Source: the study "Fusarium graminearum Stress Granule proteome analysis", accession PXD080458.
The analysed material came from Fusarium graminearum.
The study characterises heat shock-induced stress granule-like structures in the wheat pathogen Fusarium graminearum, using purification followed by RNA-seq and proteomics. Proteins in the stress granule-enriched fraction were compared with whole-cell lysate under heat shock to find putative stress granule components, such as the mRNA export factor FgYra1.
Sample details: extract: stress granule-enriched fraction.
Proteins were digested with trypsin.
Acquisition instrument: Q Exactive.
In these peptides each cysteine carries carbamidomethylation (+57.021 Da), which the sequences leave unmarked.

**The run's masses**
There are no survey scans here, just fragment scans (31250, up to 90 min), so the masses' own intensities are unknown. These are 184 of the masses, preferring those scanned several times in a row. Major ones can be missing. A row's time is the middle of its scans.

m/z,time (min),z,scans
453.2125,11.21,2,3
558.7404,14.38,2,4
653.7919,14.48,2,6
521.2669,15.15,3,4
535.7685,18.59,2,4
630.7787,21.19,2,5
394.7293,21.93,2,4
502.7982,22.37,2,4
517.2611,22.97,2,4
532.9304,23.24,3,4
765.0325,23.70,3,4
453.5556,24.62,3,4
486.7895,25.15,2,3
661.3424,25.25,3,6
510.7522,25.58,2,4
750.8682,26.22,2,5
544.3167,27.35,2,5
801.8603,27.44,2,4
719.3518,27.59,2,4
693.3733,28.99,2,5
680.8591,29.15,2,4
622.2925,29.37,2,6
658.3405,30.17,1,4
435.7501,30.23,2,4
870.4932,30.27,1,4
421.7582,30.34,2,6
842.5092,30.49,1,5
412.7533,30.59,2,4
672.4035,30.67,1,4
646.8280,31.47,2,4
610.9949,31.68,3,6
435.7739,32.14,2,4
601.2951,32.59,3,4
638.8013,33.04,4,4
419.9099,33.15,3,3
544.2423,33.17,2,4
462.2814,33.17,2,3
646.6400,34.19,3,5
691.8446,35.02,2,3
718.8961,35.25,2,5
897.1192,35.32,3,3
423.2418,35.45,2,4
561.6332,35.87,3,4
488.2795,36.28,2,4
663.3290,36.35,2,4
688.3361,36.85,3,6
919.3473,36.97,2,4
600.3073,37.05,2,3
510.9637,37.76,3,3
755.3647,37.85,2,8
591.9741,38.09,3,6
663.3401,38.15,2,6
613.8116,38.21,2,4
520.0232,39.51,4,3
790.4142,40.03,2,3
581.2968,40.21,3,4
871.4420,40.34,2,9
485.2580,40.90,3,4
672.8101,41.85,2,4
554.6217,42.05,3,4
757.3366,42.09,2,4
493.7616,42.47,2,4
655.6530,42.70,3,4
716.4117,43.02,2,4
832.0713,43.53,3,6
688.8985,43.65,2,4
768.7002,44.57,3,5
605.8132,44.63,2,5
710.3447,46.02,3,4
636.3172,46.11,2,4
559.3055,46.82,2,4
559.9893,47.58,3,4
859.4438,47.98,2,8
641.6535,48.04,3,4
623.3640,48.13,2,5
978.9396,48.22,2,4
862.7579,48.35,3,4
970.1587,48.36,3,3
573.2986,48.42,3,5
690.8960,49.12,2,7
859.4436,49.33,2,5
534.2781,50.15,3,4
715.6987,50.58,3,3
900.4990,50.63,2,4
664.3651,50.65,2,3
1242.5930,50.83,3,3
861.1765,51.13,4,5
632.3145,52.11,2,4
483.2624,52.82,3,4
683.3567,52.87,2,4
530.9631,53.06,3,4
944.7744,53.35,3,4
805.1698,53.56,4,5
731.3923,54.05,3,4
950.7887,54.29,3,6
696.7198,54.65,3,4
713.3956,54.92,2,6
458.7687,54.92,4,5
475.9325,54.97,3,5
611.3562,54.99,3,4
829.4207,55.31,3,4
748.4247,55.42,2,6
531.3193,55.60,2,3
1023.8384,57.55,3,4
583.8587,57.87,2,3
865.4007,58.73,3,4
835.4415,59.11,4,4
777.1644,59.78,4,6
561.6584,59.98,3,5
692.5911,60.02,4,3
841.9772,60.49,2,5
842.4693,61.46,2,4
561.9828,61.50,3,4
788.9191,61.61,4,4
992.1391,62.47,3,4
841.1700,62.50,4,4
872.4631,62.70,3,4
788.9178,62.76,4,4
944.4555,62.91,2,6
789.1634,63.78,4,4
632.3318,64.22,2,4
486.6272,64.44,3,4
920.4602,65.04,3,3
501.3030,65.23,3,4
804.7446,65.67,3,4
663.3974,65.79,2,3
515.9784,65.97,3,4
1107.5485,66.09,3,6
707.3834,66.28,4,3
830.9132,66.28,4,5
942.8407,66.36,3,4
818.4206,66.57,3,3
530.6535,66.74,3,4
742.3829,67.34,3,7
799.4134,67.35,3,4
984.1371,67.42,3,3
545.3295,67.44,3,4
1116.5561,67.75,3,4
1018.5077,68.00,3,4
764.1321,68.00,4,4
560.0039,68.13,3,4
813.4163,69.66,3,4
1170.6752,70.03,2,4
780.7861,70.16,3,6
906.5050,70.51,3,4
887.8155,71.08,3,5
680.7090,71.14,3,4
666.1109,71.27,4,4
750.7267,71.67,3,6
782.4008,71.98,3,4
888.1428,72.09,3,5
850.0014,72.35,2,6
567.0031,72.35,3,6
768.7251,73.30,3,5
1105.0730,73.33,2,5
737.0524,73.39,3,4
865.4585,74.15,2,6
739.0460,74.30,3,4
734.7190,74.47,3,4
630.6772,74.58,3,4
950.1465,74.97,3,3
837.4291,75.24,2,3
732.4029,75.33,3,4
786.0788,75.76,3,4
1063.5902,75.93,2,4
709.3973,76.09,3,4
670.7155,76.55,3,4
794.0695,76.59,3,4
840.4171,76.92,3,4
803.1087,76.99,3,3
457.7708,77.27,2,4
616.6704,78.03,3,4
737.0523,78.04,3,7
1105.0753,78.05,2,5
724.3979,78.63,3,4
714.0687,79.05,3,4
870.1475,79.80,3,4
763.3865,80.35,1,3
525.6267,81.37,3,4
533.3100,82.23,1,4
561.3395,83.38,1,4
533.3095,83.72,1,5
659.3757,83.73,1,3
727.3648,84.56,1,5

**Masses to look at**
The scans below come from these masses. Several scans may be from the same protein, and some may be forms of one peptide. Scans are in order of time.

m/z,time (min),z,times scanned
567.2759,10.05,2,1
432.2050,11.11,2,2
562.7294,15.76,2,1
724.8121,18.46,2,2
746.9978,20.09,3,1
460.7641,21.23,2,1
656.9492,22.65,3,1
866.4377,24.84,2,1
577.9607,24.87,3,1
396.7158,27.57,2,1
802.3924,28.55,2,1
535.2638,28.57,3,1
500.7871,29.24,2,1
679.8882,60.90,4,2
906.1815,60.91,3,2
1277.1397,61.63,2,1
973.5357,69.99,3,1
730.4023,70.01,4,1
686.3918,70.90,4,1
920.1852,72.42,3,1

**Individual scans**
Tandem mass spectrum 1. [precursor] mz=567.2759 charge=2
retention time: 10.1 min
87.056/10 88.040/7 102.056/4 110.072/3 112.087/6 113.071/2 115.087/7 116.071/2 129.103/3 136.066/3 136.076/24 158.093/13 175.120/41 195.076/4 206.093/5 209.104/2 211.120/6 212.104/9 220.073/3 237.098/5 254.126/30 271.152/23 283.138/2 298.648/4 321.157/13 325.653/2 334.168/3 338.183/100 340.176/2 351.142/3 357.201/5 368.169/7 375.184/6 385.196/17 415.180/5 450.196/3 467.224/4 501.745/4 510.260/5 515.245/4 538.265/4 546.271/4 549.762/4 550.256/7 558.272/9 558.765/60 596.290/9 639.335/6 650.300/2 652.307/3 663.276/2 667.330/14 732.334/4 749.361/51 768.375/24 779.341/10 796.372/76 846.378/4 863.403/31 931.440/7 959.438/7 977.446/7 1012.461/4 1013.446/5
Peak identities: 175.12 [y1+] | 338.18 [y2+] | 467.22 [y3+] | 538.27 [y4+] | 652.31 [y5+] | 749.36 [y6+] | 375.18 [y6++] | 863.40 [y7+] | 510.26 [y8++] | 271.15 [b2+] | 385.20 [b3+] | 596.29 [b5+] | 298.65 [b5++] | 667.33 [b6+] | 334.17 [b6++] | 796.37 [b7+] | 959.44 [b8+] | 158.09 [y1-NH3+] | 321.16 [y2-NH3+] | 450.20 [y3-NH3+] | 732.33 [y6-NH3+] | 846.38 [y7-NH3+] | 501.75 [y8-NH3++] | 254.13 [b2-NH3+] | 368.17 [b3-NH3+] | 650.30 [b6-NH3+] | 325.65 [b6-NH3++] | 779.34 [b7-NH3+] | 87.06 [a1+] | 357.20 [a3+] | 639.34 [a6+] | 768.38 [a7+] | 931.44 [a8+] | 558.27 [prec-H2O++] | 558.77 [prec-NH3++] | 212.10 [NP internal] | 102.06 [immonium E] | 112.09 [immonium R-NH3] | 136.08 [immonium Y]
Top hit: NRNPNAEYR
Match confidence: very high
Next best: none close
Source protein: Sterol-4-alpha-carboxylate 3-dehydrogenase ERG26, decarboxylating (FUG_LOCUS257675, A0A4U9EP75, Gibberella zeae)

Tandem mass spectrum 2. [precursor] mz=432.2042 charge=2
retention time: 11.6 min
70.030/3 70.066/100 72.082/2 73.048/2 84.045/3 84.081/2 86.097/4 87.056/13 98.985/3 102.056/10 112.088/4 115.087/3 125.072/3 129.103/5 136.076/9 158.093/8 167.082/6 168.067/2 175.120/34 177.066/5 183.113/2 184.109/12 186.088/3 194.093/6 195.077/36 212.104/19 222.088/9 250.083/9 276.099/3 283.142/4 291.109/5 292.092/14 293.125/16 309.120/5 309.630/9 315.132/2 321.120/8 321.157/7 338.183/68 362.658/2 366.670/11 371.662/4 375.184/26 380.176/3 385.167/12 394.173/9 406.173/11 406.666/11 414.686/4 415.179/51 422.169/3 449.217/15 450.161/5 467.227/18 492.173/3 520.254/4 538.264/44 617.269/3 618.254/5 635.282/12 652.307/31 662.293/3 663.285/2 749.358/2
Compared with scan 1, this peptide measures about 270.14 Da lighter. Recurring here: that scan's y1+, y2+, y3+, y4+, y5+, y6+ and y6++.
Peak identities: 175.12 [y1+] | 338.18 [y2+] | 467.23 [y3+] | 538.26 [y4+] | 652.31 [y5+] | 749.36 [y6+] | 375.18 [y6++] | 212.10 [b2+] | 158.09 [y1-NH3+] | 321.16 [y2-NH3+] | 449.22 [y3-H2O+] | 520.25 [y4-H2O+] | 635.28 [y5-NH3+] | 366.67 [y6-NH3++] | 194.09 [b2-H2O+] | 195.08 [b2-NH3+] | 309.12 [b3-NH3+] | 87.06 [a1+] | 184.11 [a2+] | 186.09 [NA internal] | 283.14 [PNA internal] | 315.13 [NAE internal] | 70.07 [immonium P] | 84.05 [immonium E-H2O] | 102.06 [immonium E] | 112.09 [immonium R-NH3] | 136.08 [immonium Y]
Top hit: NPNAEYR
Match confidence: very high
Next best: none close
Source protein: Sterol-4-alpha-carboxylate 3-dehydrogenase ERG26, decarboxylating (FUG_LOCUS257675, A0A4U9EP75, Gibberella zeae)

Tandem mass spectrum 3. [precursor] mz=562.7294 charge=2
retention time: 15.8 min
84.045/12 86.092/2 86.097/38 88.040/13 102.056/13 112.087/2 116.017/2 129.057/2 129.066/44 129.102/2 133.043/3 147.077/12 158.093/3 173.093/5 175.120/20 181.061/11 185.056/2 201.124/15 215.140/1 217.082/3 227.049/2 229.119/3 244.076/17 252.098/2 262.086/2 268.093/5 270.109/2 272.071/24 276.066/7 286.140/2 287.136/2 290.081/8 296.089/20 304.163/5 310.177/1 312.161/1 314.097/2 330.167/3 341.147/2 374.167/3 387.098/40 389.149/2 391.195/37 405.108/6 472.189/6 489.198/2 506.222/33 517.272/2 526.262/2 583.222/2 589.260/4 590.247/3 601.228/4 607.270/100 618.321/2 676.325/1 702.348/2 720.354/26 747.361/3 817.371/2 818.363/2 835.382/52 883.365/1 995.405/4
Peak identities: 175.12 [y1+] | 304.16 [y2+] | 391.20 [y3+] | 506.22 [y4+] | 607.27 [y5+] | 720.35 [y6+] | 835.38 [y7+] | 995.41 [y8+] | 290.08 [b2+] | 405.11 [b3+] | 158.09 [y1-NH3+] | 287.14 [y2-NH3+] | 374.17 [y3-NH3+] | 489.20 [y4-NH3+] | 589.26 [y5-H2O+] | 590.25 [y5-NH3+] | 702.35 [y6-H2O+] | 817.37 [y7-H2O+] | 818.36 [y7-NH3+] | 272.07 [b2-H2O+] | 387.10 [b3-H2O+] | 601.23 [b5-H2O+] | 102.06 [a1+] | 262.09 [a2+] | 201.12 [DI-CO internal] | 215.14 [IT internal] | 217.08 [TD internal] | 229.12 [DI internal] | 276.07 [CD internal] | 330.17 [DIT internal] | 389.15 [CDI internal] | 84.05 [immonium E-H2O] | 86.10 [immonium L/I] | 88.04 [immonium D] | 112.09 [immonium R-NH3] | 133.04 [immonium C(cam)]
Top hit: ECDITDSER
Match confidence: very high
Next best: none close
Source protein: Sterol-4-alpha-carboxylate 3-dehydrogenase ERG26, decarboxylating (FUG_LOCUS257675, A0A4U9EP75, Gibberella zeae)

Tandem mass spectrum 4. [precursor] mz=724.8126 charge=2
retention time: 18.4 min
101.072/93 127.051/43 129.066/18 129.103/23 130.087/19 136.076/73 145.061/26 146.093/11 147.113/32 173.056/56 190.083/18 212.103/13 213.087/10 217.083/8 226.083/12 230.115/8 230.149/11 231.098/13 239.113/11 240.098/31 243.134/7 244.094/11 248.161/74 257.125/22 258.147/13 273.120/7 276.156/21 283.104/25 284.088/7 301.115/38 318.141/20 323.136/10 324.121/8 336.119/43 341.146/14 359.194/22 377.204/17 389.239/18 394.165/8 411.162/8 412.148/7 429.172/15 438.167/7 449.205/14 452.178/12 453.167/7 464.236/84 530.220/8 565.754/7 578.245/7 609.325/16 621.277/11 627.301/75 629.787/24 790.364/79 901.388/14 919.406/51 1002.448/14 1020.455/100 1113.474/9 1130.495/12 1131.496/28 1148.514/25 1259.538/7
Peak identities: 147.11 [y1+] | 248.16 [y2+] | 377.20 [y3+] | 464.24 [y4+] | 627.30 [y5+] | 790.36 [y6+] | 919.41 [y7+] | 1020.46 [y8+] | 1148.51 [y9+] | 173.06 [b2+] | 301.12 [b3+] | 429.17 [b4+] | 530.22 [b5+] | 129.10 [y1-H2O+] | 130.09 [y1-NH3+] | 230.15 [y2-H2O+] | 359.19 [y3-H2O+] | 901.39 [y7-H2O+] | 1002.45 [y8-H2O+] | 1130.50 [y9-H2O+] | 1131.50 [y9-NH3+] | 565.75 [y9-H2O++] | 1259.54 [y10-NH3+] | 629.79 [y10-H2O++] | 283.10 [b3-H2O+] | 284.09 [b3-NH3+] | 411.16 [b4-H2O+] | 412.15 [b4-NH3+] | 145.06 [a2+] | 273.12 [a3+] | 212.10 [QT-H2O internal] | 213.09 [TE-H2O internal] | 217.08 [SE internal] | 230.12 [QT internal] | 231.10 [TE internal] | 244.09 [DQ internal] | 257.13 [QQ internal] | 394.17 [TEY internal] | 101.07 [immonium Q] | 136.08 [immonium Y]
Top hit: GDQQTEYYSETK
Match confidence: very high
Next best: none close
Source protein: Sterol-4-alpha-carboxylate 3-dehydrogenase ERG26, decarboxylating (FUG_LOCUS257675, A0A4U9EP75, Gibberella zeae)

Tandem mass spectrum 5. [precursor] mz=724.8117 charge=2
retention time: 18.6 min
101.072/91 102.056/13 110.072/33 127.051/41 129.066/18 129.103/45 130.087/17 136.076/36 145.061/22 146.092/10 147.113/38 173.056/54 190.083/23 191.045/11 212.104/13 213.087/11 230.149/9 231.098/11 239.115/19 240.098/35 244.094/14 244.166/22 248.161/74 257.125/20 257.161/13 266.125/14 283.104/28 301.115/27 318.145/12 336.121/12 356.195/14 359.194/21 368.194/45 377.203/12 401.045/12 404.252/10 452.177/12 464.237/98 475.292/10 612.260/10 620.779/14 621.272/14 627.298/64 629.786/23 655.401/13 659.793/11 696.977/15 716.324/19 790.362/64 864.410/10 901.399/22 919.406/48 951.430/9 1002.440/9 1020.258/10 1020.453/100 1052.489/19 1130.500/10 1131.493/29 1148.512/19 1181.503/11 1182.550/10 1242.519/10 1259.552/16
Same precursor as scan 4 and at about the same time. Shared peaks include that scan's y2+, y3+, y4+, y5+, y6+, y7+, y8+ and y9+.
Peak identities: 147.11 [y1+] | 248.16 [y2+] | 377.20 [y3+] | 464.24 [y4+] | 627.30 [y5+] | 790.36 [y6+] | 919.41 [y7+] | 1020.45 [y8+] | 1148.51 [y9+] | 173.06 [b2+] | 301.12 [b3+] | 129.10 [y1-H2O+] | 130.09 [y1-NH3+] | 230.15 [y2-H2O+] | 359.19 [y3-H2O+] | 901.40 [y7-H2O+] | 1002.44 [y8-H2O+] | 1130.50 [y9-H2O+] | 1131.49 [y9-NH3+] | 1259.55 [y10-NH3+] | 629.79 [y10-H2O++] | 283.10 [b3-H2O+] | 145.06 [a2+] | 213.09 [TE-H2O internal] | 231.10 [TE internal] | 244.09 [DQ internal] | 257.13 [QQ internal] | 101.07 [immonium Q] | 102.06 [immonium E] | 136.08 [immonium Y]
Top hit: GDQQTEYYSETK
Match confidence: very high
Next best: none close
Source protein: Sterol-4-alpha-carboxylate 3-dehydrogenase ERG26, decarboxylating (FUG_LOCUS257675, A0A4U9EP75, Gibberella zeae)

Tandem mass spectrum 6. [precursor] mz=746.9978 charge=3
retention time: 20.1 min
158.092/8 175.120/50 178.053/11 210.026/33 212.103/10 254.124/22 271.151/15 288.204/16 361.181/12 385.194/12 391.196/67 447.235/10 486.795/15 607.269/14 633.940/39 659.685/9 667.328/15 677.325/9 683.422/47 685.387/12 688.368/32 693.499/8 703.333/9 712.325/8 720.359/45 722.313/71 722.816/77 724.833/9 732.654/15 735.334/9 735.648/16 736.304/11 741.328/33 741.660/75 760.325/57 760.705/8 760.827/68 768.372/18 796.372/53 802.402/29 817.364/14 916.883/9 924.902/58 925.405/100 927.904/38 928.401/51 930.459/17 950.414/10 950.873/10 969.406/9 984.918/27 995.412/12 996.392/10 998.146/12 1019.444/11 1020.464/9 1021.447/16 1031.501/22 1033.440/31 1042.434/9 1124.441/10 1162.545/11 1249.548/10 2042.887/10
Compared with scan 1, this peptide measures about 1105.43 Da heavier. The peaks in common include scan 1's b2+, b3+, b6+, b7+ and y1+. Moved by the same mass, divided by the ion's charge: scan 1's y6++ to 927.90 (y15++ here).
Peak identities: 175.12 [y1+] | 391.20 [y3+] | 607.27 [y5+] | 720.36 [y6+] | 995.41 [y8+] | 1124.44 [y9+] | 722.31 [y11++] | 927.90 [y15++] | 984.92 [y16++] | 271.15 [b2+] | 385.19 [b3+] | 667.33 [b6+] | 796.37 [b7+] | 760.33 [b12++] | 924.90 [b15++] | 158.09 [y1-NH3+] | 703.33 [y6-NH3+] | 817.36 [y7-H2O+] | 254.12 [b2-NH3+] | 768.37 [a7+] | 741.33 [prec-NH3+++] | 722.82 [y11++ iso1] | 741.66 [prec-NH3+++ iso1] | 760.83 [b12++ iso1] | 925.41 [b15++ iso1] | 928.40 [y15++ iso1]
Top hit: NRNPNAEYRECDITDSER
Match confidence: very high
Next best: none close
Source protein: Sterol-4-alpha-carboxylate 3-dehydrogenase ERG26, decarboxylating (FUG_LOCUS257675, A0A4U9EP75, Gibberella zeae)

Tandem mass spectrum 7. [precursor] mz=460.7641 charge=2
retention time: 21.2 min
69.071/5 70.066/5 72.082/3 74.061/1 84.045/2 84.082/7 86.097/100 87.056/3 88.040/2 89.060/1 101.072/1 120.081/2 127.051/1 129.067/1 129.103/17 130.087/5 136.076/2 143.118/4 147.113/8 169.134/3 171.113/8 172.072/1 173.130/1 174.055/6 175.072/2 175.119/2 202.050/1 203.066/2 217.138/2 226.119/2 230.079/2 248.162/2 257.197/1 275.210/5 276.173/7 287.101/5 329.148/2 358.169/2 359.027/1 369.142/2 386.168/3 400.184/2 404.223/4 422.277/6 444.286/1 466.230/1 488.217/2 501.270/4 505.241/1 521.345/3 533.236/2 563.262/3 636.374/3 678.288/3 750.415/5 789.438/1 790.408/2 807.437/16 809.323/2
Peak identities: 147.11 [y1+] | 275.21 [y2+] | 422.28 [y3+] | 521.35 [y4+] | 636.37 [y5+] | 750.42 [y6+] | 807.44 [y7+] | 404.22 [y7++] | 171.11 [b2+] | 400.18 [b4+] | 129.10 [y1-H2O+] | 130.09 [y1-NH3+] | 257.20 [y2-H2O+] | 790.41 [y7-NH3+] | 143.12 [a2+] | 172.07 [GN internal] | 230.08 [ND internal] | 276.17 [FK internal] | 287.10 [GND internal] | 329.15 [NDV internal] | 386.17 [GNDV internal] | 72.08 [immonium V] | 84.08 [immonium K-NH3] | 86.10 [immonium L/I] | 87.06 [immonium N] | 88.04 [immonium D] | 120.08 [immonium F]
Top hit: IGNDVFKK
Match confidence: very high
Next best: none close
Source protein: Sterol-4-alpha-carboxylate 3-dehydrogenase ERG26, decarboxylating (FUG_LOCUS257675, A0A4U9EP75, Gibberella zeae)

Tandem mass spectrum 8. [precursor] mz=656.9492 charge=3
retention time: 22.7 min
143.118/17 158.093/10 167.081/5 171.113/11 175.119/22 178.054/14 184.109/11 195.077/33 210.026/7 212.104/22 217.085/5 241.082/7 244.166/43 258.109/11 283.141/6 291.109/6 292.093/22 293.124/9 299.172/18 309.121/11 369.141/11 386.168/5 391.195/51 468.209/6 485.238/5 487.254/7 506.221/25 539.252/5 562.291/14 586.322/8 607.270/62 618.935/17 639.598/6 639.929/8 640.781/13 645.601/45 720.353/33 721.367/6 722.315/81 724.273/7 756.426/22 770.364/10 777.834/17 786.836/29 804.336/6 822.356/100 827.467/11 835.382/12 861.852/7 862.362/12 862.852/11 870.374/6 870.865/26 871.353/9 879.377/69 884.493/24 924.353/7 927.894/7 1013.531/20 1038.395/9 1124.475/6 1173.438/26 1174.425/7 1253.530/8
Compared with scan 6, this peptide measures about 270.15 Da lighter. Recurring here: scan 6's y1+, y3+, y5+, y6+, y11++ and y15++.
Peak identities: 175.12 [y1+] | 391.20 [y3+] | 506.22 [y4+] | 607.27 [y5+] | 720.35 [y6+] | 835.38 [y7+] | 640.78 [y10++] | 722.32 [y11++] | 786.84 [y12++] | 822.36 [y13++] | 879.38 [y14++] | 927.89 [y15++] | 618.94 [y15+++] | 212.10 [b2+] | 158.09 [y1-NH3+] | 777.83 [y12-H2O++] | 870.37 [y14-H2O++] | 870.87 [y14-NH3++] | 195.08 [b2-NH3+] | 309.12 [b3-NH3+] | 184.11 [a2+] | 283.14 [PNA internal]
Top hit: NPNAEYRECDITDSER
Match confidence: very high
Next best: none close
Source protein: Sterol-4-alpha-carboxylate 3-dehydrogenase ERG26, decarboxylating (FUG_LOCUS257675, A0A4U9EP75, Gibberella zeae)
Probable co-eluting peptide: AVQEGAVAVQDPK/2 at m/z 656.35, with 171.11 [b2+] | 244.17 [y2+] | 299.17 [b3+] | 485.24 [b5+] | 487.25 [y4+] | 586.32 [y5+] | 756.43 [y7+] | 827.47 [y8+] | 1013.53 [y10+]

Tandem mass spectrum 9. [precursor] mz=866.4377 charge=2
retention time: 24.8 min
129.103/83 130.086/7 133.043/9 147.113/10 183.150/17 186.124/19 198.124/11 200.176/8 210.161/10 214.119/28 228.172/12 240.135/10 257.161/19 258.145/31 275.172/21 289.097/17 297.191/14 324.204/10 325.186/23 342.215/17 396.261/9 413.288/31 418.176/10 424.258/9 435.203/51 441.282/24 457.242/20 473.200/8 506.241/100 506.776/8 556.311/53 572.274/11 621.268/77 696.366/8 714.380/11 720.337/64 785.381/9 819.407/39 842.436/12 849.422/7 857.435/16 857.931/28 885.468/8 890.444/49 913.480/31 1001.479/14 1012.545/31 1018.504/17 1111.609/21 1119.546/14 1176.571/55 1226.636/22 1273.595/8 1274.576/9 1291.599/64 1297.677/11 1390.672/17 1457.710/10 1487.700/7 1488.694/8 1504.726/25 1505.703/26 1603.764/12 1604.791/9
Peak identities: 147.11 [y1+] | 275.17 [y2+] | 435.20 [y3+] | 506.24 [y4+] | 621.27 [y5+] | 720.34 [y6+] | 819.41 [y7+] | 890.44 [y8+] | 1018.50 [y9+] | 1119.55 [y10+] | 1176.57 [y11+] | 1291.60 [y12+] | 1390.67 [y13+] | 228.17 [b2+] | 342.22 [b3+] | 441.28 [b4+] | 556.31 [b5+] | 714.38 [b7+] | 842.44 [b8+] | 913.48 [b9+] | 457.24 [b9++] | 1012.55 [b10+] | 506.78 [b10++] | 1111.61 [b11+] | 1226.64 [b12+] | 1297.68 [b13+] | 1457.71 [b14+] | 129.10 [y1-H2O+] | 130.09 [y1-NH3+] | 257.16 [y2-H2O+] | 258.15 [y2-NH3+] | 418.18 [y3-NH3+] | 1001.48 [y9-NH3+] | 1273.60 [y12-H2O+] | 1274.58 [y12-NH3+] | 210.16 [b2-H2O+] | 324.20 [b3-H2O+] | 325.19 [b3-NH3+] | 424.26 [b4-NH3+] | 696.37 [b7-H2O+] | 200.18 [a2+] | 413.29 [a4+] | 857.44 [prec-H2O++] | 857.93 [prec-NH3++] | 186.12 [VN-CO internal] | 214.12 [VN internal] | 289.10 [CQ internal] | 133.04 [immonium C(cam)]
Top hit: KVNVDGTQAVVDACQK
Match confidence: very high
Next best: none close
Source protein: Sterol-4-alpha-carboxylate 3-dehydrogenase ERG26, decarboxylating (FUG_LOCUS257675, A0A4U9EP75, Gibberella zeae)

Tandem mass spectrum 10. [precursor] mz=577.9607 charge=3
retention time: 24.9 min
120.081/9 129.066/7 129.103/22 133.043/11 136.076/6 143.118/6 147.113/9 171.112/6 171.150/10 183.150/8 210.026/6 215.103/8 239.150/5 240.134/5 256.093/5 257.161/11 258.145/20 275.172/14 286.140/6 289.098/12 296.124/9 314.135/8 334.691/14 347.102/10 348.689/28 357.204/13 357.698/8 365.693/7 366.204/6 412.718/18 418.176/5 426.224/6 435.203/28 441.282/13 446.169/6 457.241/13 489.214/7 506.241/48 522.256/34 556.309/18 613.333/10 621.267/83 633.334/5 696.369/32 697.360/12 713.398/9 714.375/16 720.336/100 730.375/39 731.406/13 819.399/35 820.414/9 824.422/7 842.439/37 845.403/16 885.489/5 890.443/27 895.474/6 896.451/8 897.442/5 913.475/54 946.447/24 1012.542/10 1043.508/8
The same neutral mass as scan 9, in a different charge state and at about the same time. The peaks in common include scan 9's y1+, y2+, y3+, y4+, y5+, y6+, y7+ and y8+.
Peak identities: 147.11 [y1+] | 275.17 [y2+] | 435.20 [y3+] | 506.24 [y4+] | 621.27 [y5+] | 720.34 [y6+] | 819.40 [y7+] | 890.44 [y8+] | 441.28 [b4+] | 556.31 [b5+] | 613.33 [b6+] | 714.38 [b7+] | 842.44 [b8+] | 913.48 [b9+] | 457.24 [b9++] | 1012.54 [b10+] | 129.10 [y1-H2O+] | 257.16 [y2-H2O+] | 258.15 [y2-NH3+] | 418.18 [y3-NH3+] | 489.21 [y4-NH3+] | 696.37 [b7-H2O+] | 348.69 [b7-H2O++] | 824.42 [b8-H2O+] | 412.72 [b8-H2O++] | 896.45 [b9-NH3+] | 143.12 [AV-CO internal] | 171.11 [AV internal] | 215.10 [VD internal] | 286.14 [VDA internal] | 289.10 [CQ internal] | 347.10 [DAC internal] | 446.17 [VDAC internal] | 133.04 [immonium C(cam)]
Top hit: KVNVDGTQAVVDACQK
Match confidence: very high
Next best: none close
Source protein: Sterol-4-alpha-carboxylate 3-dehydrogenase ERG26, decarboxylating (FUG_LOCUS257675, A0A4U9EP75, Gibberella zeae)
Probable co-eluting peptide: LPTDPDSGNLK/2 at m/z 578.80, with 730.38 [y7+] | 845.40 [y8+] | 946.45 [y9+] | 1043.51 [y10+]

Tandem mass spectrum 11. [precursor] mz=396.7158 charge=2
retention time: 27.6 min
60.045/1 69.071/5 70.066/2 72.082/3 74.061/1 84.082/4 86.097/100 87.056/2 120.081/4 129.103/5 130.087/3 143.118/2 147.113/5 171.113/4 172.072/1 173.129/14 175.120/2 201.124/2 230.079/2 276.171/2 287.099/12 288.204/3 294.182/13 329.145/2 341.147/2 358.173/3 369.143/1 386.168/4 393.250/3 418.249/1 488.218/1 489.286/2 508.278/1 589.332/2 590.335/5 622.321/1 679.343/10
Against scan 7, the neutral mass is about 128.10 Da lighter. Shared peaks include that scan's b2+ and y1+. Shifted by that mass: that scan's y3+ to 294.18 (y2+ here), y4+ to 393.25 (y3+ here), y5+ to 508.28 (y4+ here), y6+ to 622.32 (y5+ here), y7+ to 679.34 (y6+ here).
Peak identities: 147.11 [y1+] | 294.18 [y2+] | 393.25 [y3+] | 508.28 [y4+] | 622.32 [y5+] | 679.34 [y6+] | 171.11 [b2+] | 129.10 [y1-H2O+] | 130.09 [y1-NH3+] | 276.17 [y2-H2O+] | 143.12 [a2+] | 172.07 [GN internal] | 230.08 [ND internal] | 287.10 [GND internal] | 329.15 [NDV internal] | 386.17 [GNDV internal] | 72.08 [immonium V] | 84.08 [immonium K-NH3] | 86.10 [immonium L/I] | 87.06 [immonium N] | 120.08 [immonium F]
Top hit: IGNDVFK
Match confidence: very high
Next best: none close
Source protein: Sterol-4-alpha-carboxylate 3-dehydrogenase ERG26, decarboxylating (FUG_LOCUS257675, A0A4U9EP75, Gibberella zeae)

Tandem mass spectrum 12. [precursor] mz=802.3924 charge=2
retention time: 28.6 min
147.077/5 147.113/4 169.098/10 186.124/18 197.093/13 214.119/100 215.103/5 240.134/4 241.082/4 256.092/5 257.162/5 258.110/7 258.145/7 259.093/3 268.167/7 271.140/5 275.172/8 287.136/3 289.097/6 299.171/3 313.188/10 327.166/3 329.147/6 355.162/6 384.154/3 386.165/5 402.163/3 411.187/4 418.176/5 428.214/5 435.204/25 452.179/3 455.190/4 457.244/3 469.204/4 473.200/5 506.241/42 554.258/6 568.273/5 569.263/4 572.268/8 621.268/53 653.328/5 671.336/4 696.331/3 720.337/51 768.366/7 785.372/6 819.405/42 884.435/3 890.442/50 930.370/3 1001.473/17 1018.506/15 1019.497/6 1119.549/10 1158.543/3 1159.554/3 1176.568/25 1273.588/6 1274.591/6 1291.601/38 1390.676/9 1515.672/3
Relative to scan 10, the neutral mass is about 128.09 Da lighter. Shared peaks include scan 10's y1+, y2+, y3+, y4+, y5+, y6+, y7+ and y8+. Shifted by that mass: that scan's b4+ to 313.19 (b3+ here), b5+ to 428.21 (b4+ here).
Peak identities: 147.11 [y1+] | 275.17 [y2+] | 435.20 [y3+] | 506.24 [y4+] | 621.27 [y5+] | 720.34 [y6+] | 819.41 [y7+] | 890.44 [y8+] | 1018.51 [y9+] | 1119.55 [y10+] | 1176.57 [y11+] | 1291.60 [y12+] | 1390.68 [y13+] | 214.12 [b2+] | 313.19 [b3+] | 428.21 [b4+] | 257.16 [y2-H2O+] | 258.15 [y2-NH3+] | 418.18 [y3-NH3+] | 1001.47 [y9-NH3+] | 1159.55 [y11-NH3+] | 1273.59 [y12-H2O+] | 197.09 [b2-NH3+] | 411.19 [b4-NH3+] | 568.27 [b6-H2O+] | 569.26 [b6-NH3+] | 696.33 [b7-H2O+] | 186.12 [a2+] | 215.10 [VD internal] | 287.14 [GTQ internal] | 289.10 [CQ internal] | 299.17 [QAV internal] | 329.15 [NVD internal] | 386.17 [NVDG internal] | 402.16 [DGTQ internal] | 1274.59 [y12-H2O+ iso1]
Top hit: VNVDGTQAVVDACQK
Match confidence: very high
Next best: none close
Source protein: Sterol-4-alpha-carboxylate 3-dehydrogenase ERG26, decarboxylating (FUG_LOCUS257675, A0A4U9EP75, Gibberella zeae)

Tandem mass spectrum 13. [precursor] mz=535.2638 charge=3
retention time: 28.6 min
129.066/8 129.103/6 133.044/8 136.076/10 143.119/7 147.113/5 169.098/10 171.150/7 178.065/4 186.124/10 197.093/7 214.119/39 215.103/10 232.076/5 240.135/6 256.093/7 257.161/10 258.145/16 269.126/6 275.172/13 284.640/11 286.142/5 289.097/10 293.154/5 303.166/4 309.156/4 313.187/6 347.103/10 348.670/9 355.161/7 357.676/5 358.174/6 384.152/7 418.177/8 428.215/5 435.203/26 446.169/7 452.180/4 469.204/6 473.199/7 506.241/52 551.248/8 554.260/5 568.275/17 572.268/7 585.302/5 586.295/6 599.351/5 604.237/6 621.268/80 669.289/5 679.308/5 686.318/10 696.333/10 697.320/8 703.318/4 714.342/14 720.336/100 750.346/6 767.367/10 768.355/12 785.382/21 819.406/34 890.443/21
The same neutral mass as scan 12, in a different charge state and at about the same time. Shared peaks include that scan's y1+, y2+, y3+, y4+, y5+, y6+, y7+ and y8+.
Peak identities: 147.11 [y1+] | 275.17 [y2+] | 435.20 [y3+] | 506.24 [y4+] | 621.27 [y5+] | 720.34 [y6+] | 819.41 [y7+] | 890.44 [y8+] | 214.12 [b2+] | 313.19 [b3+] | 428.22 [b4+] | 714.34 [b7+] | 785.38 [b8+] | 129.10 [y1-H2O+] | 257.16 [y2-H2O+] | 258.15 [y2-NH3+] | 418.18 [y3-NH3+] | 604.24 [y5-NH3+] | 197.09 [b2-NH3+] | 568.28 [b6-H2O+] | 696.33 [b7-H2O+] | 697.32 [b7-NH3+] | 767.37 [b8-H2O+] | 768.36 [b8-NH3+] | 186.12 [a2+] | 215.10 [VD internal] | 232.08 [AC internal] | 286.14 [VDA internal] | 289.10 [CQ internal] | 347.10 [DAC internal] | 358.17 [GTQA internal] | 446.17 [VDAC internal] | 133.04 [immonium C(cam)]
Top hit: VNVDGTQAVVDACQK
Match confidence: very high
Next best: none close
Source protein: Sterol-4-alpha-carboxylate 3-dehydrogenase ERG26, decarboxylating (FUG_LOCUS257675, A0A4U9EP75, Gibberella zeae)

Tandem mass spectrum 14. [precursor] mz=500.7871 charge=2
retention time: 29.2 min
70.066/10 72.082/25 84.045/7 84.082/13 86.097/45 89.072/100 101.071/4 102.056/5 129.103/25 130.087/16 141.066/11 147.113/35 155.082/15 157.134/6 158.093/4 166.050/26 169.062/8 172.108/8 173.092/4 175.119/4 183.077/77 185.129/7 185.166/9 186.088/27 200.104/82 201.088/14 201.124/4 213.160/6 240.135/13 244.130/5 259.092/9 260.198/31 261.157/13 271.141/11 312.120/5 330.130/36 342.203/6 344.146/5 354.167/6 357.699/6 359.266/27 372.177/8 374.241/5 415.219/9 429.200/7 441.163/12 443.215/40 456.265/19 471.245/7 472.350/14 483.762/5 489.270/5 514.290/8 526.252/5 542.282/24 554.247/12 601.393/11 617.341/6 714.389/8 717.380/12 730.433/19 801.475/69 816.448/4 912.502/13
Peak identities: 147.11 [y1+] | 260.20 [y2+] | 359.27 [y3+] | 472.35 [y4+] | 601.39 [y5+] | 730.43 [y6+] | 801.48 [y7+] | 200.10 [b2+] | 271.14 [b3+] | 129.10 [y1-H2O+] | 130.09 [y1-NH3+] | 912.50 [y8-NH3+] | 456.27 [y8-H2O++] | 183.08 [b2-NH3+] | 172.11 [a2+] | 173.09 [AE-CO internal] | 185.17 [IV-CO internal] | 201.09 [AE internal] | 213.16 [IV internal] | 259.09 [EE internal] | 312.12 [AEE-H2O internal] | 330.13 [AEE internal] | 342.20 [EIV internal] | 354.17 [EEI-H2O internal] | 372.18 [EEI internal] | 443.22 [AEEI internal] | 471.25 [EEIV internal] | 72.08 [immonium V] | 84.05 [immonium E-H2O] | 84.08 [immonium K-NH3] | 86.10 [immonium L/I] | 101.07 [immonium Q] | 102.06 [immonium E]
Top hit: AQAEEIVIK
Match confidence: very high
Next best: none close
Source protein: Sterol-4-alpha-carboxylate 3-dehydrogenase ERG26, decarboxylating (FUG_LOCUS257675, A0A4U9EP75, Gibberella zeae)
Probable co-eluting peptide: ANVDLDINK/2 at m/z 501.27, with 186.09 [b2+] | 261.16 [y2+] | 374.24 [y3+] | 489.27 [y4+] | 717.38 [y6+] | 816.45 [y7+]

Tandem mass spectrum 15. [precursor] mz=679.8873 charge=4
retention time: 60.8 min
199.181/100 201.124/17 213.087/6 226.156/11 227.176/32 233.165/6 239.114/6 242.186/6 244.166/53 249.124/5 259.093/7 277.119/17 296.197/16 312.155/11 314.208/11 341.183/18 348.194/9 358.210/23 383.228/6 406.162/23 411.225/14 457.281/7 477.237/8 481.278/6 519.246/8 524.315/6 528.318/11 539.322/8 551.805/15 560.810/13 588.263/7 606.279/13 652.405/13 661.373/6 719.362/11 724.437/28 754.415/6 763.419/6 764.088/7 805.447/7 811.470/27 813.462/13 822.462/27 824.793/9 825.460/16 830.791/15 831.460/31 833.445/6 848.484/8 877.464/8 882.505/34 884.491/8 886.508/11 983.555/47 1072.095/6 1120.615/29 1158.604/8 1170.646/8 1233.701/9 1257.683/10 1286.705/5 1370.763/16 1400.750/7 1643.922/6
Peak identities: 244.17 [y2+] | 358.21 [y3+] | 457.28 [y4+] | 528.32 [y5+] | 724.44 [y7+] | 811.47 [y8+] | 882.51 [y9+] | 983.56 [y10+] | 1120.62 [y11+] | 560.81 [y11++] | 1233.70 [y12+] | 1643.92 [y16+] | 822.46 [y16++] | 886.51 [y17++] | 1072.10 [y20++] | 764.09 [y21+++] | 830.79 [y23+++] | 227.18 [b2+] | 314.21 [b3+] | 226.16 [y2-H2O+] | 341.18 [y3-NH3+] | 551.81 [y11-H2O++] | 813.46 [y16-H2O++] | 296.20 [b3-H2O+] | 199.18 [a2+] | 201.12 [LS internal] | 213.09 [PD internal] | 239.11 [HT internal] | 242.19 [LK internal] | 249.12 [FE-CO internal] | 259.09 [EE internal] | 277.12 [FE internal] | 312.16 [PDV internal] | 348.19 [SLF internal] | 406.16 [FEE internal] | 411.23 [PDVV internal] | 477.24 [SLFE internal] | 481.28 [PVAVN internal] | 519.25 [LFEE internal] | 661.37 [PDVVIH internal]
Top hit: LLSLFEELKPDVVIHTASPVAVNPK
Match confidence: very high
Next best: none close
Source protein: Sterol-4-alpha-carboxylate 3-dehydrogenase ERG26, decarboxylating (FUG_LOCUS257675, A0A4U9EP75, Gibberella zeae)

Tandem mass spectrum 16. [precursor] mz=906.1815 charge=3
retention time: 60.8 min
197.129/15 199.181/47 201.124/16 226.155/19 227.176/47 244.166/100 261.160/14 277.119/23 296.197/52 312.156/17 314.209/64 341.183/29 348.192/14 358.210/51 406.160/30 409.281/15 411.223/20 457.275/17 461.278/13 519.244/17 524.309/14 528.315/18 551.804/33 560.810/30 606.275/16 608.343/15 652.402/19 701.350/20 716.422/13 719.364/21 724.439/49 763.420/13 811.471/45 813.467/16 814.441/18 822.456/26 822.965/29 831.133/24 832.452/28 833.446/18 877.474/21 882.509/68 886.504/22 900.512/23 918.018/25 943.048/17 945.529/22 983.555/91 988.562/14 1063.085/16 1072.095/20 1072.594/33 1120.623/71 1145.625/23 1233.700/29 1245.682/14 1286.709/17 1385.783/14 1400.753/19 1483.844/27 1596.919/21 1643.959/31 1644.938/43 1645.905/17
Same neutral mass as scan 15, at another charge and at about the same time. The peaks in common include that scan's y9+, y10+, y11+, y11++, y12+, y16++, y17++ and y20++.
Peak identities: 244.17 [y2+] | 358.21 [y3+] | 457.28 [y4+] | 528.32 [y5+] | 724.44 [y7+] | 811.47 [y8+] | 882.51 [y9+] | 983.56 [y10+] | 1120.62 [y11+] | 560.81 [y11++] | 1233.70 [y12+] | 716.42 [y14++] | 822.46 [y16++] | 886.50 [y17++] | 943.05 [y18++] | 1072.10 [y20++] | 1145.63 [y21++] | 1245.68 [y23++] | 227.18 [b2+] | 314.21 [b3+] | 832.45 [b7+] | 945.53 [b8+] | 1483.84 [b13+] | 1596.92 [b14+] | 918.02 [b16++] | 226.16 [y2-H2O+] | 341.18 [y3-NH3+] | 551.80 [y11-H2O++] | 608.34 [y12-H2O++] | 813.47 [y16-H2O++] | 1063.09 [y20-H2O++] | 296.20 [b3-H2O+] | 409.28 [b4-H2O+] | 814.44 [b7-H2O+] | 199.18 [a2+] | 900.51 [prec-NH3+++] | 197.13 [PV internal] | 201.12 [LS internal] | 261.16 [LF internal] | 277.12 [FE internal] | 312.16 [PDV internal] | 348.19 [SLF internal] | 406.16 [FEE internal] | 411.22 [PDVV internal] | 461.28 [LSLF internal] | 519.24 [LFEE internal] | 524.31 [PDVVI internal] | 822.97 [y16++ iso1] | 1072.59 [y20++ iso1]
Top hit: LLSLFEELKPDVVIHTASPVAVNPK
Match confidence: very high
Next best: none close
Source protein: Sterol-4-alpha-carboxylate 3-dehydrogenase ERG26, decarboxylating (FUG_LOCUS257675, A0A4U9EP75, Gibberella zeae)

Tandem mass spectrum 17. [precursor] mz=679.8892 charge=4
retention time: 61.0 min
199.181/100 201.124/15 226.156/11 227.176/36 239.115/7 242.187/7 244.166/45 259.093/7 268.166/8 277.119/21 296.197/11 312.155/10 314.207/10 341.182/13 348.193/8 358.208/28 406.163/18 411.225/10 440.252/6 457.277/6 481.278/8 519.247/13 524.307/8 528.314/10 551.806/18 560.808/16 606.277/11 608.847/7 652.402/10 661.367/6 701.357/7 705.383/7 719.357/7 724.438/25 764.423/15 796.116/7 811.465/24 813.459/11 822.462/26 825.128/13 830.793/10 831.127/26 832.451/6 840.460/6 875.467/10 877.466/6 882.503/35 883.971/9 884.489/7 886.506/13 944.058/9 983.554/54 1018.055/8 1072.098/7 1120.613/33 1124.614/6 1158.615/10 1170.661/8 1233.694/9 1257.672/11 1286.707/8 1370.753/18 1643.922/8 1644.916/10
Same neutral mass as scan 16, in a different charge state and at about the same time. Recurring here: that scan's y9+, y10+, y11+, y11++, y12+, y16++, y17++ and y20++.
Peak identities: 244.17 [y2+] | 358.21 [y3+] | 457.28 [y4+] | 528.31 [y5+] | 724.44 [y7+] | 811.47 [y8+] | 882.50 [y9+] | 983.55 [y10+] | 1120.61 [y11+] | 560.81 [y11++] | 1233.69 [y12+] | 1643.92 [y16+] | 822.46 [y16++] | 886.51 [y17++] | 1072.10 [y20++] | 830.79 [y23+++] | 227.18 [b2+] | 314.21 [b3+] | 832.45 [b7+] | 1170.66 [b10+] | 825.13 [b23+++] | 226.16 [y2-H2O+] | 341.18 [y3-NH3+] | 440.25 [y4-NH3+] | 551.81 [y11-H2O++] | 608.85 [y12-NH3++] | 813.46 [y16-H2O++] | 296.20 [b3-H2O+] | 199.18 [a2+] | 201.12 [LS internal] | 239.12 [HT internal] | 242.19 [LK internal] | 259.09 [EE internal] | 268.17 [PVA internal] | 277.12 [FE internal] | 312.16 [PDV internal] | 348.19 [SLF internal] | 406.16 [FEE internal] | 411.23 [PDVV internal] | 481.28 [PVAVN internal] | 519.25 [LFEE internal] | 524.31 [PDVVI internal] | 661.37 [PDVVIH internal] | 831.13 [y23+++ iso1] | 1644.92 [y16+ iso1]
Top hit: LLSLFEELKPDVVIHTASPVAVNPK
Match confidence: very high
Next best: none close
Source protein: Sterol-4-alpha-carboxylate 3-dehydrogenase ERG26, decarboxylating (FUG_LOCUS257675, A0A4U9EP75, Gibberella zeae)

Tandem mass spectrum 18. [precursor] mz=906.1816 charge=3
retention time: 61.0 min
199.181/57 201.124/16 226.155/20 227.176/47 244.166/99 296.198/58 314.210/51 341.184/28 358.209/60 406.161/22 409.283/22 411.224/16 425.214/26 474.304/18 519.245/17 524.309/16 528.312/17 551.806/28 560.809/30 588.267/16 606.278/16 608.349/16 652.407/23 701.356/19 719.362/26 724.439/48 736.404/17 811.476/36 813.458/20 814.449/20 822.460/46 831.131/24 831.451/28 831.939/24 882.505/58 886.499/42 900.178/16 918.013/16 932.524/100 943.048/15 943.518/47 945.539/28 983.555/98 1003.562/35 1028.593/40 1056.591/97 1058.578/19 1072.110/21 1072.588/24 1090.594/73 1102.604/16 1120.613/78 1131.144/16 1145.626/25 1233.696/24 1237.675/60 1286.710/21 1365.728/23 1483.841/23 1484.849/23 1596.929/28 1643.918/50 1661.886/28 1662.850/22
Same precursor as scan 16 and at about the same time. Shared peaks include scan 16's y10+, y11+, y11++, y12+, y16++, y17++, y18++ and y21++.
Peak identities: 244.17 [y2+] | 358.21 [y3+] | 528.31 [y5+] | 724.44 [y7+] | 811.48 [y8+] | 882.51 [y9+] | 983.56 [y10+] | 1120.61 [y11+] | 560.81 [y11++] | 1233.70 [y12+] | 1643.92 [y16+] | 822.46 [y16++] | 886.50 [y17++] | 943.05 [y18++] | 1145.63 [y21++] | 227.18 [b2+] | 314.21 [b3+] | 945.54 [b8+] | 1483.84 [b13+] | 1596.93 [b14+] | 918.01 [b16++] | 226.16 [y2-H2O+] | 341.18 [y3-NH3+] | 1102.60 [y11-H2O+] | 551.81 [y11-H2O++] | 608.35 [y12-H2O++] | 813.46 [y16-H2O++] | 296.20 [b3-H2O+] | 409.28 [b4-H2O+] | 1056.59 [b9-NH3+] | 199.18 [a2+] | 900.18 [prec-H2O+++] | 201.12 [LS internal] | 406.16 [FEE internal] | 411.22 [PDVV internal] | 519.25 [LFEE internal] | 524.31 [PDVVI internal] | 1484.85 [b13+ iso1]
Top hit: LLSLFEELKPDVVIHTASPVAVNPK
Match confidence: very high
Next best: none close
Source protein: Sterol-4-alpha-carboxylate 3-dehydrogenase ERG26, decarboxylating (FUG_LOCUS257675, A0A4U9EP75, Gibberella zeae)

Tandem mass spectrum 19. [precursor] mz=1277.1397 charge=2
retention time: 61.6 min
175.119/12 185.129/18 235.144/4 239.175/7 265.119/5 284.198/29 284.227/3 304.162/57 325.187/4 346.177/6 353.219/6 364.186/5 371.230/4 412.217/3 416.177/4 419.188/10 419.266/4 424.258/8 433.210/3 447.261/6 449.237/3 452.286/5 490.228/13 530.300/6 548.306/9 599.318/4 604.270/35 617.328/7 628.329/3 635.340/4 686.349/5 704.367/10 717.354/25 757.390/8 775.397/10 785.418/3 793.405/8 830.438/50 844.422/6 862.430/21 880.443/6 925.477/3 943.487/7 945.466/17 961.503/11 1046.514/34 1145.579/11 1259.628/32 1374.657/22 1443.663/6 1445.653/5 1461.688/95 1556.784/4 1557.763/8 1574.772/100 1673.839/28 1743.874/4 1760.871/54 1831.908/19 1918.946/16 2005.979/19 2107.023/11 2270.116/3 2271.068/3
Peak identities: 175.12 [y1+] | 304.16 [y2+] | 419.19 [y3+] | 490.23 [y4+] | 604.27 [y5+] | 717.35 [y6+] | 830.44 [y7+] | 945.47 [y8+] | 1046.51 [y9+] | 1145.58 [y10+] | 1259.63 [y11+] | 1374.66 [y12+] | 1461.69 [y13+] | 1574.77 [y14+] | 1673.84 [y15+] | 1760.87 [y16+] | 1831.91 [y17+] | 1918.95 [y18+] | 2005.98 [y19+] | 2107.02 [y20+] | 185.13 [b2+] | 284.20 [b3+] | 447.26 [b4+] | 548.31 [b5+] | 635.34 [b6+] | 793.41 [b8+] | 880.44 [b9+] | 1443.66 [y13-H2O+] | 530.30 [b5-H2O+] | 617.33 [b6-H2O+] | 704.37 [b7-H2O+] | 775.40 [b8-H2O+] | 862.43 [b9-H2O+] | 961.50 [b10-H2O+] | 419.27 [a4+] | 265.12 [YT internal] | 346.18 [VYT-H2O internal] | 364.19 [VYT internal] | 371.23 [ASVI internal] | 416.18 [SDNV internal]
Top hit: ALVYTSSASVISDNVTDLLNADER
Match confidence: very high
Next best: none close
Source protein: Sterol-4-alpha-carboxylate 3-dehydrogenase ERG26, decarboxylating (FUG_LOCUS257675, A0A4U9EP75, Gibberella zeae)

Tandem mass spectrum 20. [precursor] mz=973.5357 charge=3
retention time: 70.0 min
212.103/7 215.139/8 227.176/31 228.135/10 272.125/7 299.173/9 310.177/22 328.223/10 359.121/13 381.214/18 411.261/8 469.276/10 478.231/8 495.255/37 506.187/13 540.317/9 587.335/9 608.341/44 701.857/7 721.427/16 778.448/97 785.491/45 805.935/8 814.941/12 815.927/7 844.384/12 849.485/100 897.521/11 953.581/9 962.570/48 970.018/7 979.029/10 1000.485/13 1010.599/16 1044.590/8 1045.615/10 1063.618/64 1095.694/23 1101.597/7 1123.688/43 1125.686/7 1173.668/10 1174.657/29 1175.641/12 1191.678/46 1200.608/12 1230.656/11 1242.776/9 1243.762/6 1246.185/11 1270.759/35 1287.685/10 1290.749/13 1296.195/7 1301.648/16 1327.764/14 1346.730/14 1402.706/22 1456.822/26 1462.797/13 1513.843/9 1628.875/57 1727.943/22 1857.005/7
Peak identities: 310.18 [y2+] | 381.21 [y3+] | 495.26 [y4+] | 608.34 [y5+] | 721.43 [y6+] | 778.45 [y7+] | 849.49 [y8+] | 962.57 [y9+] | 1063.62 [y10+] | 1191.68 [y11+] | 1290.75 [y12+] | 1462.80 [y14+] | 1296.20 [y25++] | 1346.73 [y26++] | 227.18 [b2+] | 328.22 [b3+] | 785.49 [b7+] | 953.58 [b9+] | 1010.60 [b10+] | 1123.69 [b11+] | 1270.76 [b12+] | 1456.82 [b14+] | 1513.84 [b15+] | 1628.88 [b16+] | 814.94 [b16++] | 1727.94 [b17+] | 979.03 [b19++] | 478.23 [y4-NH3+] | 1045.62 [y10-H2O+] | 1173.67 [y11-H2O+] | 1174.66 [y11-NH3+] | 587.34 [y11-H2O++] | 815.93 [y16-H2O++] | 1287.69 [y25-NH3++] | 411.26 [b4-H2O+] | 805.94 [b16-H2O++] | 970.02 [b19-H2O++] | 1095.69 [a11+] | 215.14 [LT internal] | 228.14 [VQ internal] | 272.13 [GDV internal] | 299.17 [LNA internal] | 359.12 [GEGD internal]
Top hit: LLTTSIRPAGIFGEGDVQTLAGILNAYK
Match confidence: very high
Next best: none close
Source protein: Sterol-4-alpha-carboxylate 3-dehydrogenase ERG26, decarboxylating (FUG_LOCUS257675, A0A4U9EP75, Gibberella zeae)

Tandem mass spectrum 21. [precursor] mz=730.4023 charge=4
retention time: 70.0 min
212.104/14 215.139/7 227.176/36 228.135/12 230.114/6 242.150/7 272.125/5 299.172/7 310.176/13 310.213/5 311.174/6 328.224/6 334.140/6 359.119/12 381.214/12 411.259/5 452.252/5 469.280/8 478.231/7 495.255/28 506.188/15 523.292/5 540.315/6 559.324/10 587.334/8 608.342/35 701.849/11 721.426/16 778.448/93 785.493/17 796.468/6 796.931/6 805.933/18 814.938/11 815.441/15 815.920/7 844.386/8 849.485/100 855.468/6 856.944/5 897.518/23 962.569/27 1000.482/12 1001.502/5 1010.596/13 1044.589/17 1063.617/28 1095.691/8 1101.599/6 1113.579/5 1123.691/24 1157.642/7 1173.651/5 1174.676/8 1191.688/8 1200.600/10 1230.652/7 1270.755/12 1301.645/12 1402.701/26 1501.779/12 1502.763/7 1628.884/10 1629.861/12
The same neutral mass as scan 20, at another charge and at about the same time. Recurring here: that scan's y3+, y4+, y5+, y6+, y7+, y8+, y9+ and y10+.
Peak identities: 310.18 [y2+] | 381.21 [y3+] | 495.26 [y4+] | 608.34 [y5+] | 721.43 [y6+] | 778.45 [y7+] | 849.49 [y8+] | 962.57 [y9+] | 1063.62 [y10+] | 227.18 [b2+] | 328.22 [b3+] | 785.49 [b7+] | 1010.60 [b10+] | 1123.69 [b11+] | 1270.76 [b12+] | 814.94 [b16++] | 478.23 [y4-NH3+] | 587.33 [y11-H2O++] | 815.92 [y16-H2O++] | 310.21 [b3-H2O+] | 411.26 [b4-H2O+] | 805.93 [b16-H2O++] | 855.47 [b17-H2O++] | 1095.69 [a11+] | 212.10 [QT-H2O internal] | 215.14 [LT internal] | 228.14 [VQ internal] | 230.11 [QT internal] | 242.15 [AGI internal] | 272.13 [GDV internal] | 299.17 [LNA internal] | 334.14 [FGE internal] | 359.12 [GEGD internal] | 815.44 [b16++ iso1]
Top hit: LLTTSIRPAGIFGEGDVQTLAGILNAYK
Match confidence: very high
Next best: none close
Source protein: Sterol-4-alpha-carboxylate 3-dehydrogenase ERG26, decarboxylating (FUG_LOCUS257675, A0A4U9EP75, Gibberella zeae)

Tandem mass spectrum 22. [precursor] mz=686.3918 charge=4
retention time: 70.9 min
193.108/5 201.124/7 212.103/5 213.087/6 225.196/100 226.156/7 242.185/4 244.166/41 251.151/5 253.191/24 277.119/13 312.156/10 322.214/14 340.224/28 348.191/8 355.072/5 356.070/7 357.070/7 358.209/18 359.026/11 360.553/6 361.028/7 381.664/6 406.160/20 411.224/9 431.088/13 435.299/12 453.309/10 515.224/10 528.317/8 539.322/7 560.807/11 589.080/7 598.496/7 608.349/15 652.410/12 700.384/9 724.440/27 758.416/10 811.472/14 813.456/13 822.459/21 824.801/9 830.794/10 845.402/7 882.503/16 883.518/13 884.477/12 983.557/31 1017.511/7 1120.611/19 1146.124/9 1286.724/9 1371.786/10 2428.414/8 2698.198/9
Compared with scan 17, this peptide measures about 26.01 Da heavier. Shared peaks include that scan's y7+, y8+, y9+, y10+, y11+, y11++, y16++ and y23+++. Moved by the same mass: that scan's b2+ to 253.19, b3+ to 340.22.
Peak identities: 244.17 [y2+] | 358.21 [y3+] | 528.32 [y5+] | 724.44 [y7+] | 811.47 [y8+] | 882.50 [y9+] | 983.56 [y10+] | 1120.61 [y11+] | 560.81 [y11++] | 822.46 [y16++] | 830.79 [y23+++] | 253.19 [b2+] | 340.22 [b3+] | 453.31 [b4+] | 226.16 [y2-H2O+] | 608.35 [y12-H2O++] | 813.46 [y16-H2O++] | 322.21 [b3-H2O+] | 435.30 [b4-H2O+] | 225.20 [a2+] | 1371.79 [prec++] | 201.12 [LS internal] | 212.10 [NP internal] | 213.09 [PD internal] | 242.19 [LK internal] | 251.15 [IH internal] | 277.12 [FE internal] | 312.16 [PDV internal] | 348.19 [SLF internal] | 406.16 [FEE internal] | 411.22 [PDVV internal]
Top hit: [Delta:H(2)C(2)]-LLSLFEELKPDVVIHTASPVAVNPK
Match confidence: high
Next best: none close
Source protein: Sterol-4-alpha-carboxylate 3-dehydrogenase ERG26, decarboxylating (FUG_LOCUS257675, A0A4U9EP75, Gibberella zeae)

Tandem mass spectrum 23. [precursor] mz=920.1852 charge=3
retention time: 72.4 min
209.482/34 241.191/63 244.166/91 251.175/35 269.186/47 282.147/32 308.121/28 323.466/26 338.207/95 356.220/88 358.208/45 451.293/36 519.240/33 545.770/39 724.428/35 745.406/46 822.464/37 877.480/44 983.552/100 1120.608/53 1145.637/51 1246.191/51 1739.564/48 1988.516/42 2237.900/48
Peak identities: 244.17 [y2+] | 358.21 [y3+] | 724.43 [y7+] | 983.55 [y10+] | 1120.61 [y11+] | 822.46 [y16++] | 1145.64 [y21++] | 269.19 [b2+] | 356.22 [b3+] | 745.41 [b6+] | 251.18 [b2-H2O+] | 338.21 [b3-H2O+] | 451.29 [b4-H2O+] | 241.19 [a2+]
Top hit: [Acetyl]-LLSLFEELKPDVVIHTASPVAVNPK
Match confidence: low
Next best: none close
Source protein: Sterol-4-alpha-carboxylate 3-dehydrogenase ERG26, decarboxylating (FUG_LOCUS257675, A0A4U9EP75, Gibberella zeae), if the peptide is right

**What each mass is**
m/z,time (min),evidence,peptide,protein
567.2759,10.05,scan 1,NRNPNAEYR,"Sterol-4-alpha-carboxylate 3-dehydrogenase ERG26, decarboxylating (A0A4U9EP75)"
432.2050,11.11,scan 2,NPNAEYR,"Sterol-4-alpha-carboxylate 3-dehydrogenase ERG26, decarboxylating (A0A4U9EP75)"
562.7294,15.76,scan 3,ECDITDSER,"Sterol-4-alpha-carboxylate 3-dehydrogenase ERG26, decarboxylating (A0A4U9EP75)"
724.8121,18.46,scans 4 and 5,GDQQTEYYSETK,"Sterol-4-alpha-carboxylate 3-dehydrogenase ERG26, decarboxylating (A0A4U9EP75)"
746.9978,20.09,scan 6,NRNPNAEYRECDITDSER,"Sterol-4-alpha-carboxylate 3-dehydrogenase ERG26, decarboxylating (A0A4U9EP75)"
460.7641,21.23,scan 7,IGNDVFKK,"Sterol-4-alpha-carboxylate 3-dehydrogenase ERG26, decarboxylating (A0A4U9EP75)"
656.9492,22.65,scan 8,NPNAEYRECDITDSER,"Sterol-4-alpha-carboxylate 3-dehydrogenase ERG26, decarboxylating (A0A4U9EP75)"
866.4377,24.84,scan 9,KVNVDGTQAVVDACQK,"Sterol-4-alpha-carboxylate 3-dehydrogenase ERG26, decarboxylating (A0A4U9EP75)"
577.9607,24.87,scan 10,KVNVDGTQAVVDACQK,"Sterol-4-alpha-carboxylate 3-dehydrogenase ERG26, decarboxylating (A0A4U9EP75)"
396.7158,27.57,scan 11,IGNDVFK,"Sterol-4-alpha-carboxylate 3-dehydrogenase ERG26, decarboxylating (A0A4U9EP75)"
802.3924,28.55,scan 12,VNVDGTQAVVDACQK,"Sterol-4-alpha-carboxylate 3-dehydrogenase ERG26, decarboxylating (A0A4U9EP75)"
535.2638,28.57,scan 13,VNVDGTQAVVDACQK,"Sterol-4-alpha-carboxylate 3-dehydrogenase ERG26, decarboxylating (A0A4U9EP75)"
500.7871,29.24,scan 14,AQAEEIVIK,"Sterol-4-alpha-carboxylate 3-dehydrogenase ERG26, decarboxylating (A0A4U9EP75)"
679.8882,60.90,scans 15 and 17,LLSLFEELKPDVVIHTASPVAVNPK,"Sterol-4-alpha-carboxylate 3-dehydrogenase ERG26, decarboxylating (A0A4U9EP75)"
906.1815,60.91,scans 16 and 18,LLSLFEELKPDVVIHTASPVAVNPK,"Sterol-4-alpha-carboxylate 3-dehydrogenase ERG26, decarboxylating (A0A4U9EP75)"
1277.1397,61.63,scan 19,ALVYTSSASVISDNVTDLLNADER,"Sterol-4-alpha-carboxylate 3-dehydrogenase ERG26, decarboxylating (A0A4U9EP75)"
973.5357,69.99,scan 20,LLTTSIRPAGIFGEGDVQTLAGILNAYK,"Sterol-4-alpha-carboxylate 3-dehydrogenase ERG26, decarboxylating (A0A4U9EP75)"
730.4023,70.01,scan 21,LLTTSIRPAGIFGEGDVQTLAGILNAYK,"Sterol-4-alpha-carboxylate 3-dehydrogenase ERG26, decarboxylating (A0A4U9EP75)"
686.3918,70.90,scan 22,[Delta:H(2)C(2)]-LLSLFEELKPDVVIHTASPVAVNPK,"Sterol-4-alpha-carboxylate 3-dehydrogenase ERG26, decarboxylating (A0A4U9EP75)"
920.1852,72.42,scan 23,[Acetyl]-LLSLFEELKPDVVIHTASPVAVNPK (only a guess),"Sterol-4-alpha-carboxylate 3-dehydrogenase ERG26, decarboxylating (A0A4U9EP75), if the peptide is right"

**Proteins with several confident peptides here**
- Scans 1, 2, 3, 4, 5, 6, 7, 8, 9, 10, 11, 12, 13, 14, 15, 16, 17, 18, 19, 20, 21 and 22: 14 peptides of Sterol-4-alpha-carboxylate 3-dehydrogenase ERG26, decarboxylating (FUG_LOCUS257675, A0A4U9EP75, Gibberella zeae). These scans cover residues 93-158, 163-186, 192-212 and 221-248 of its 416 residues. Scan 23 may belong here too.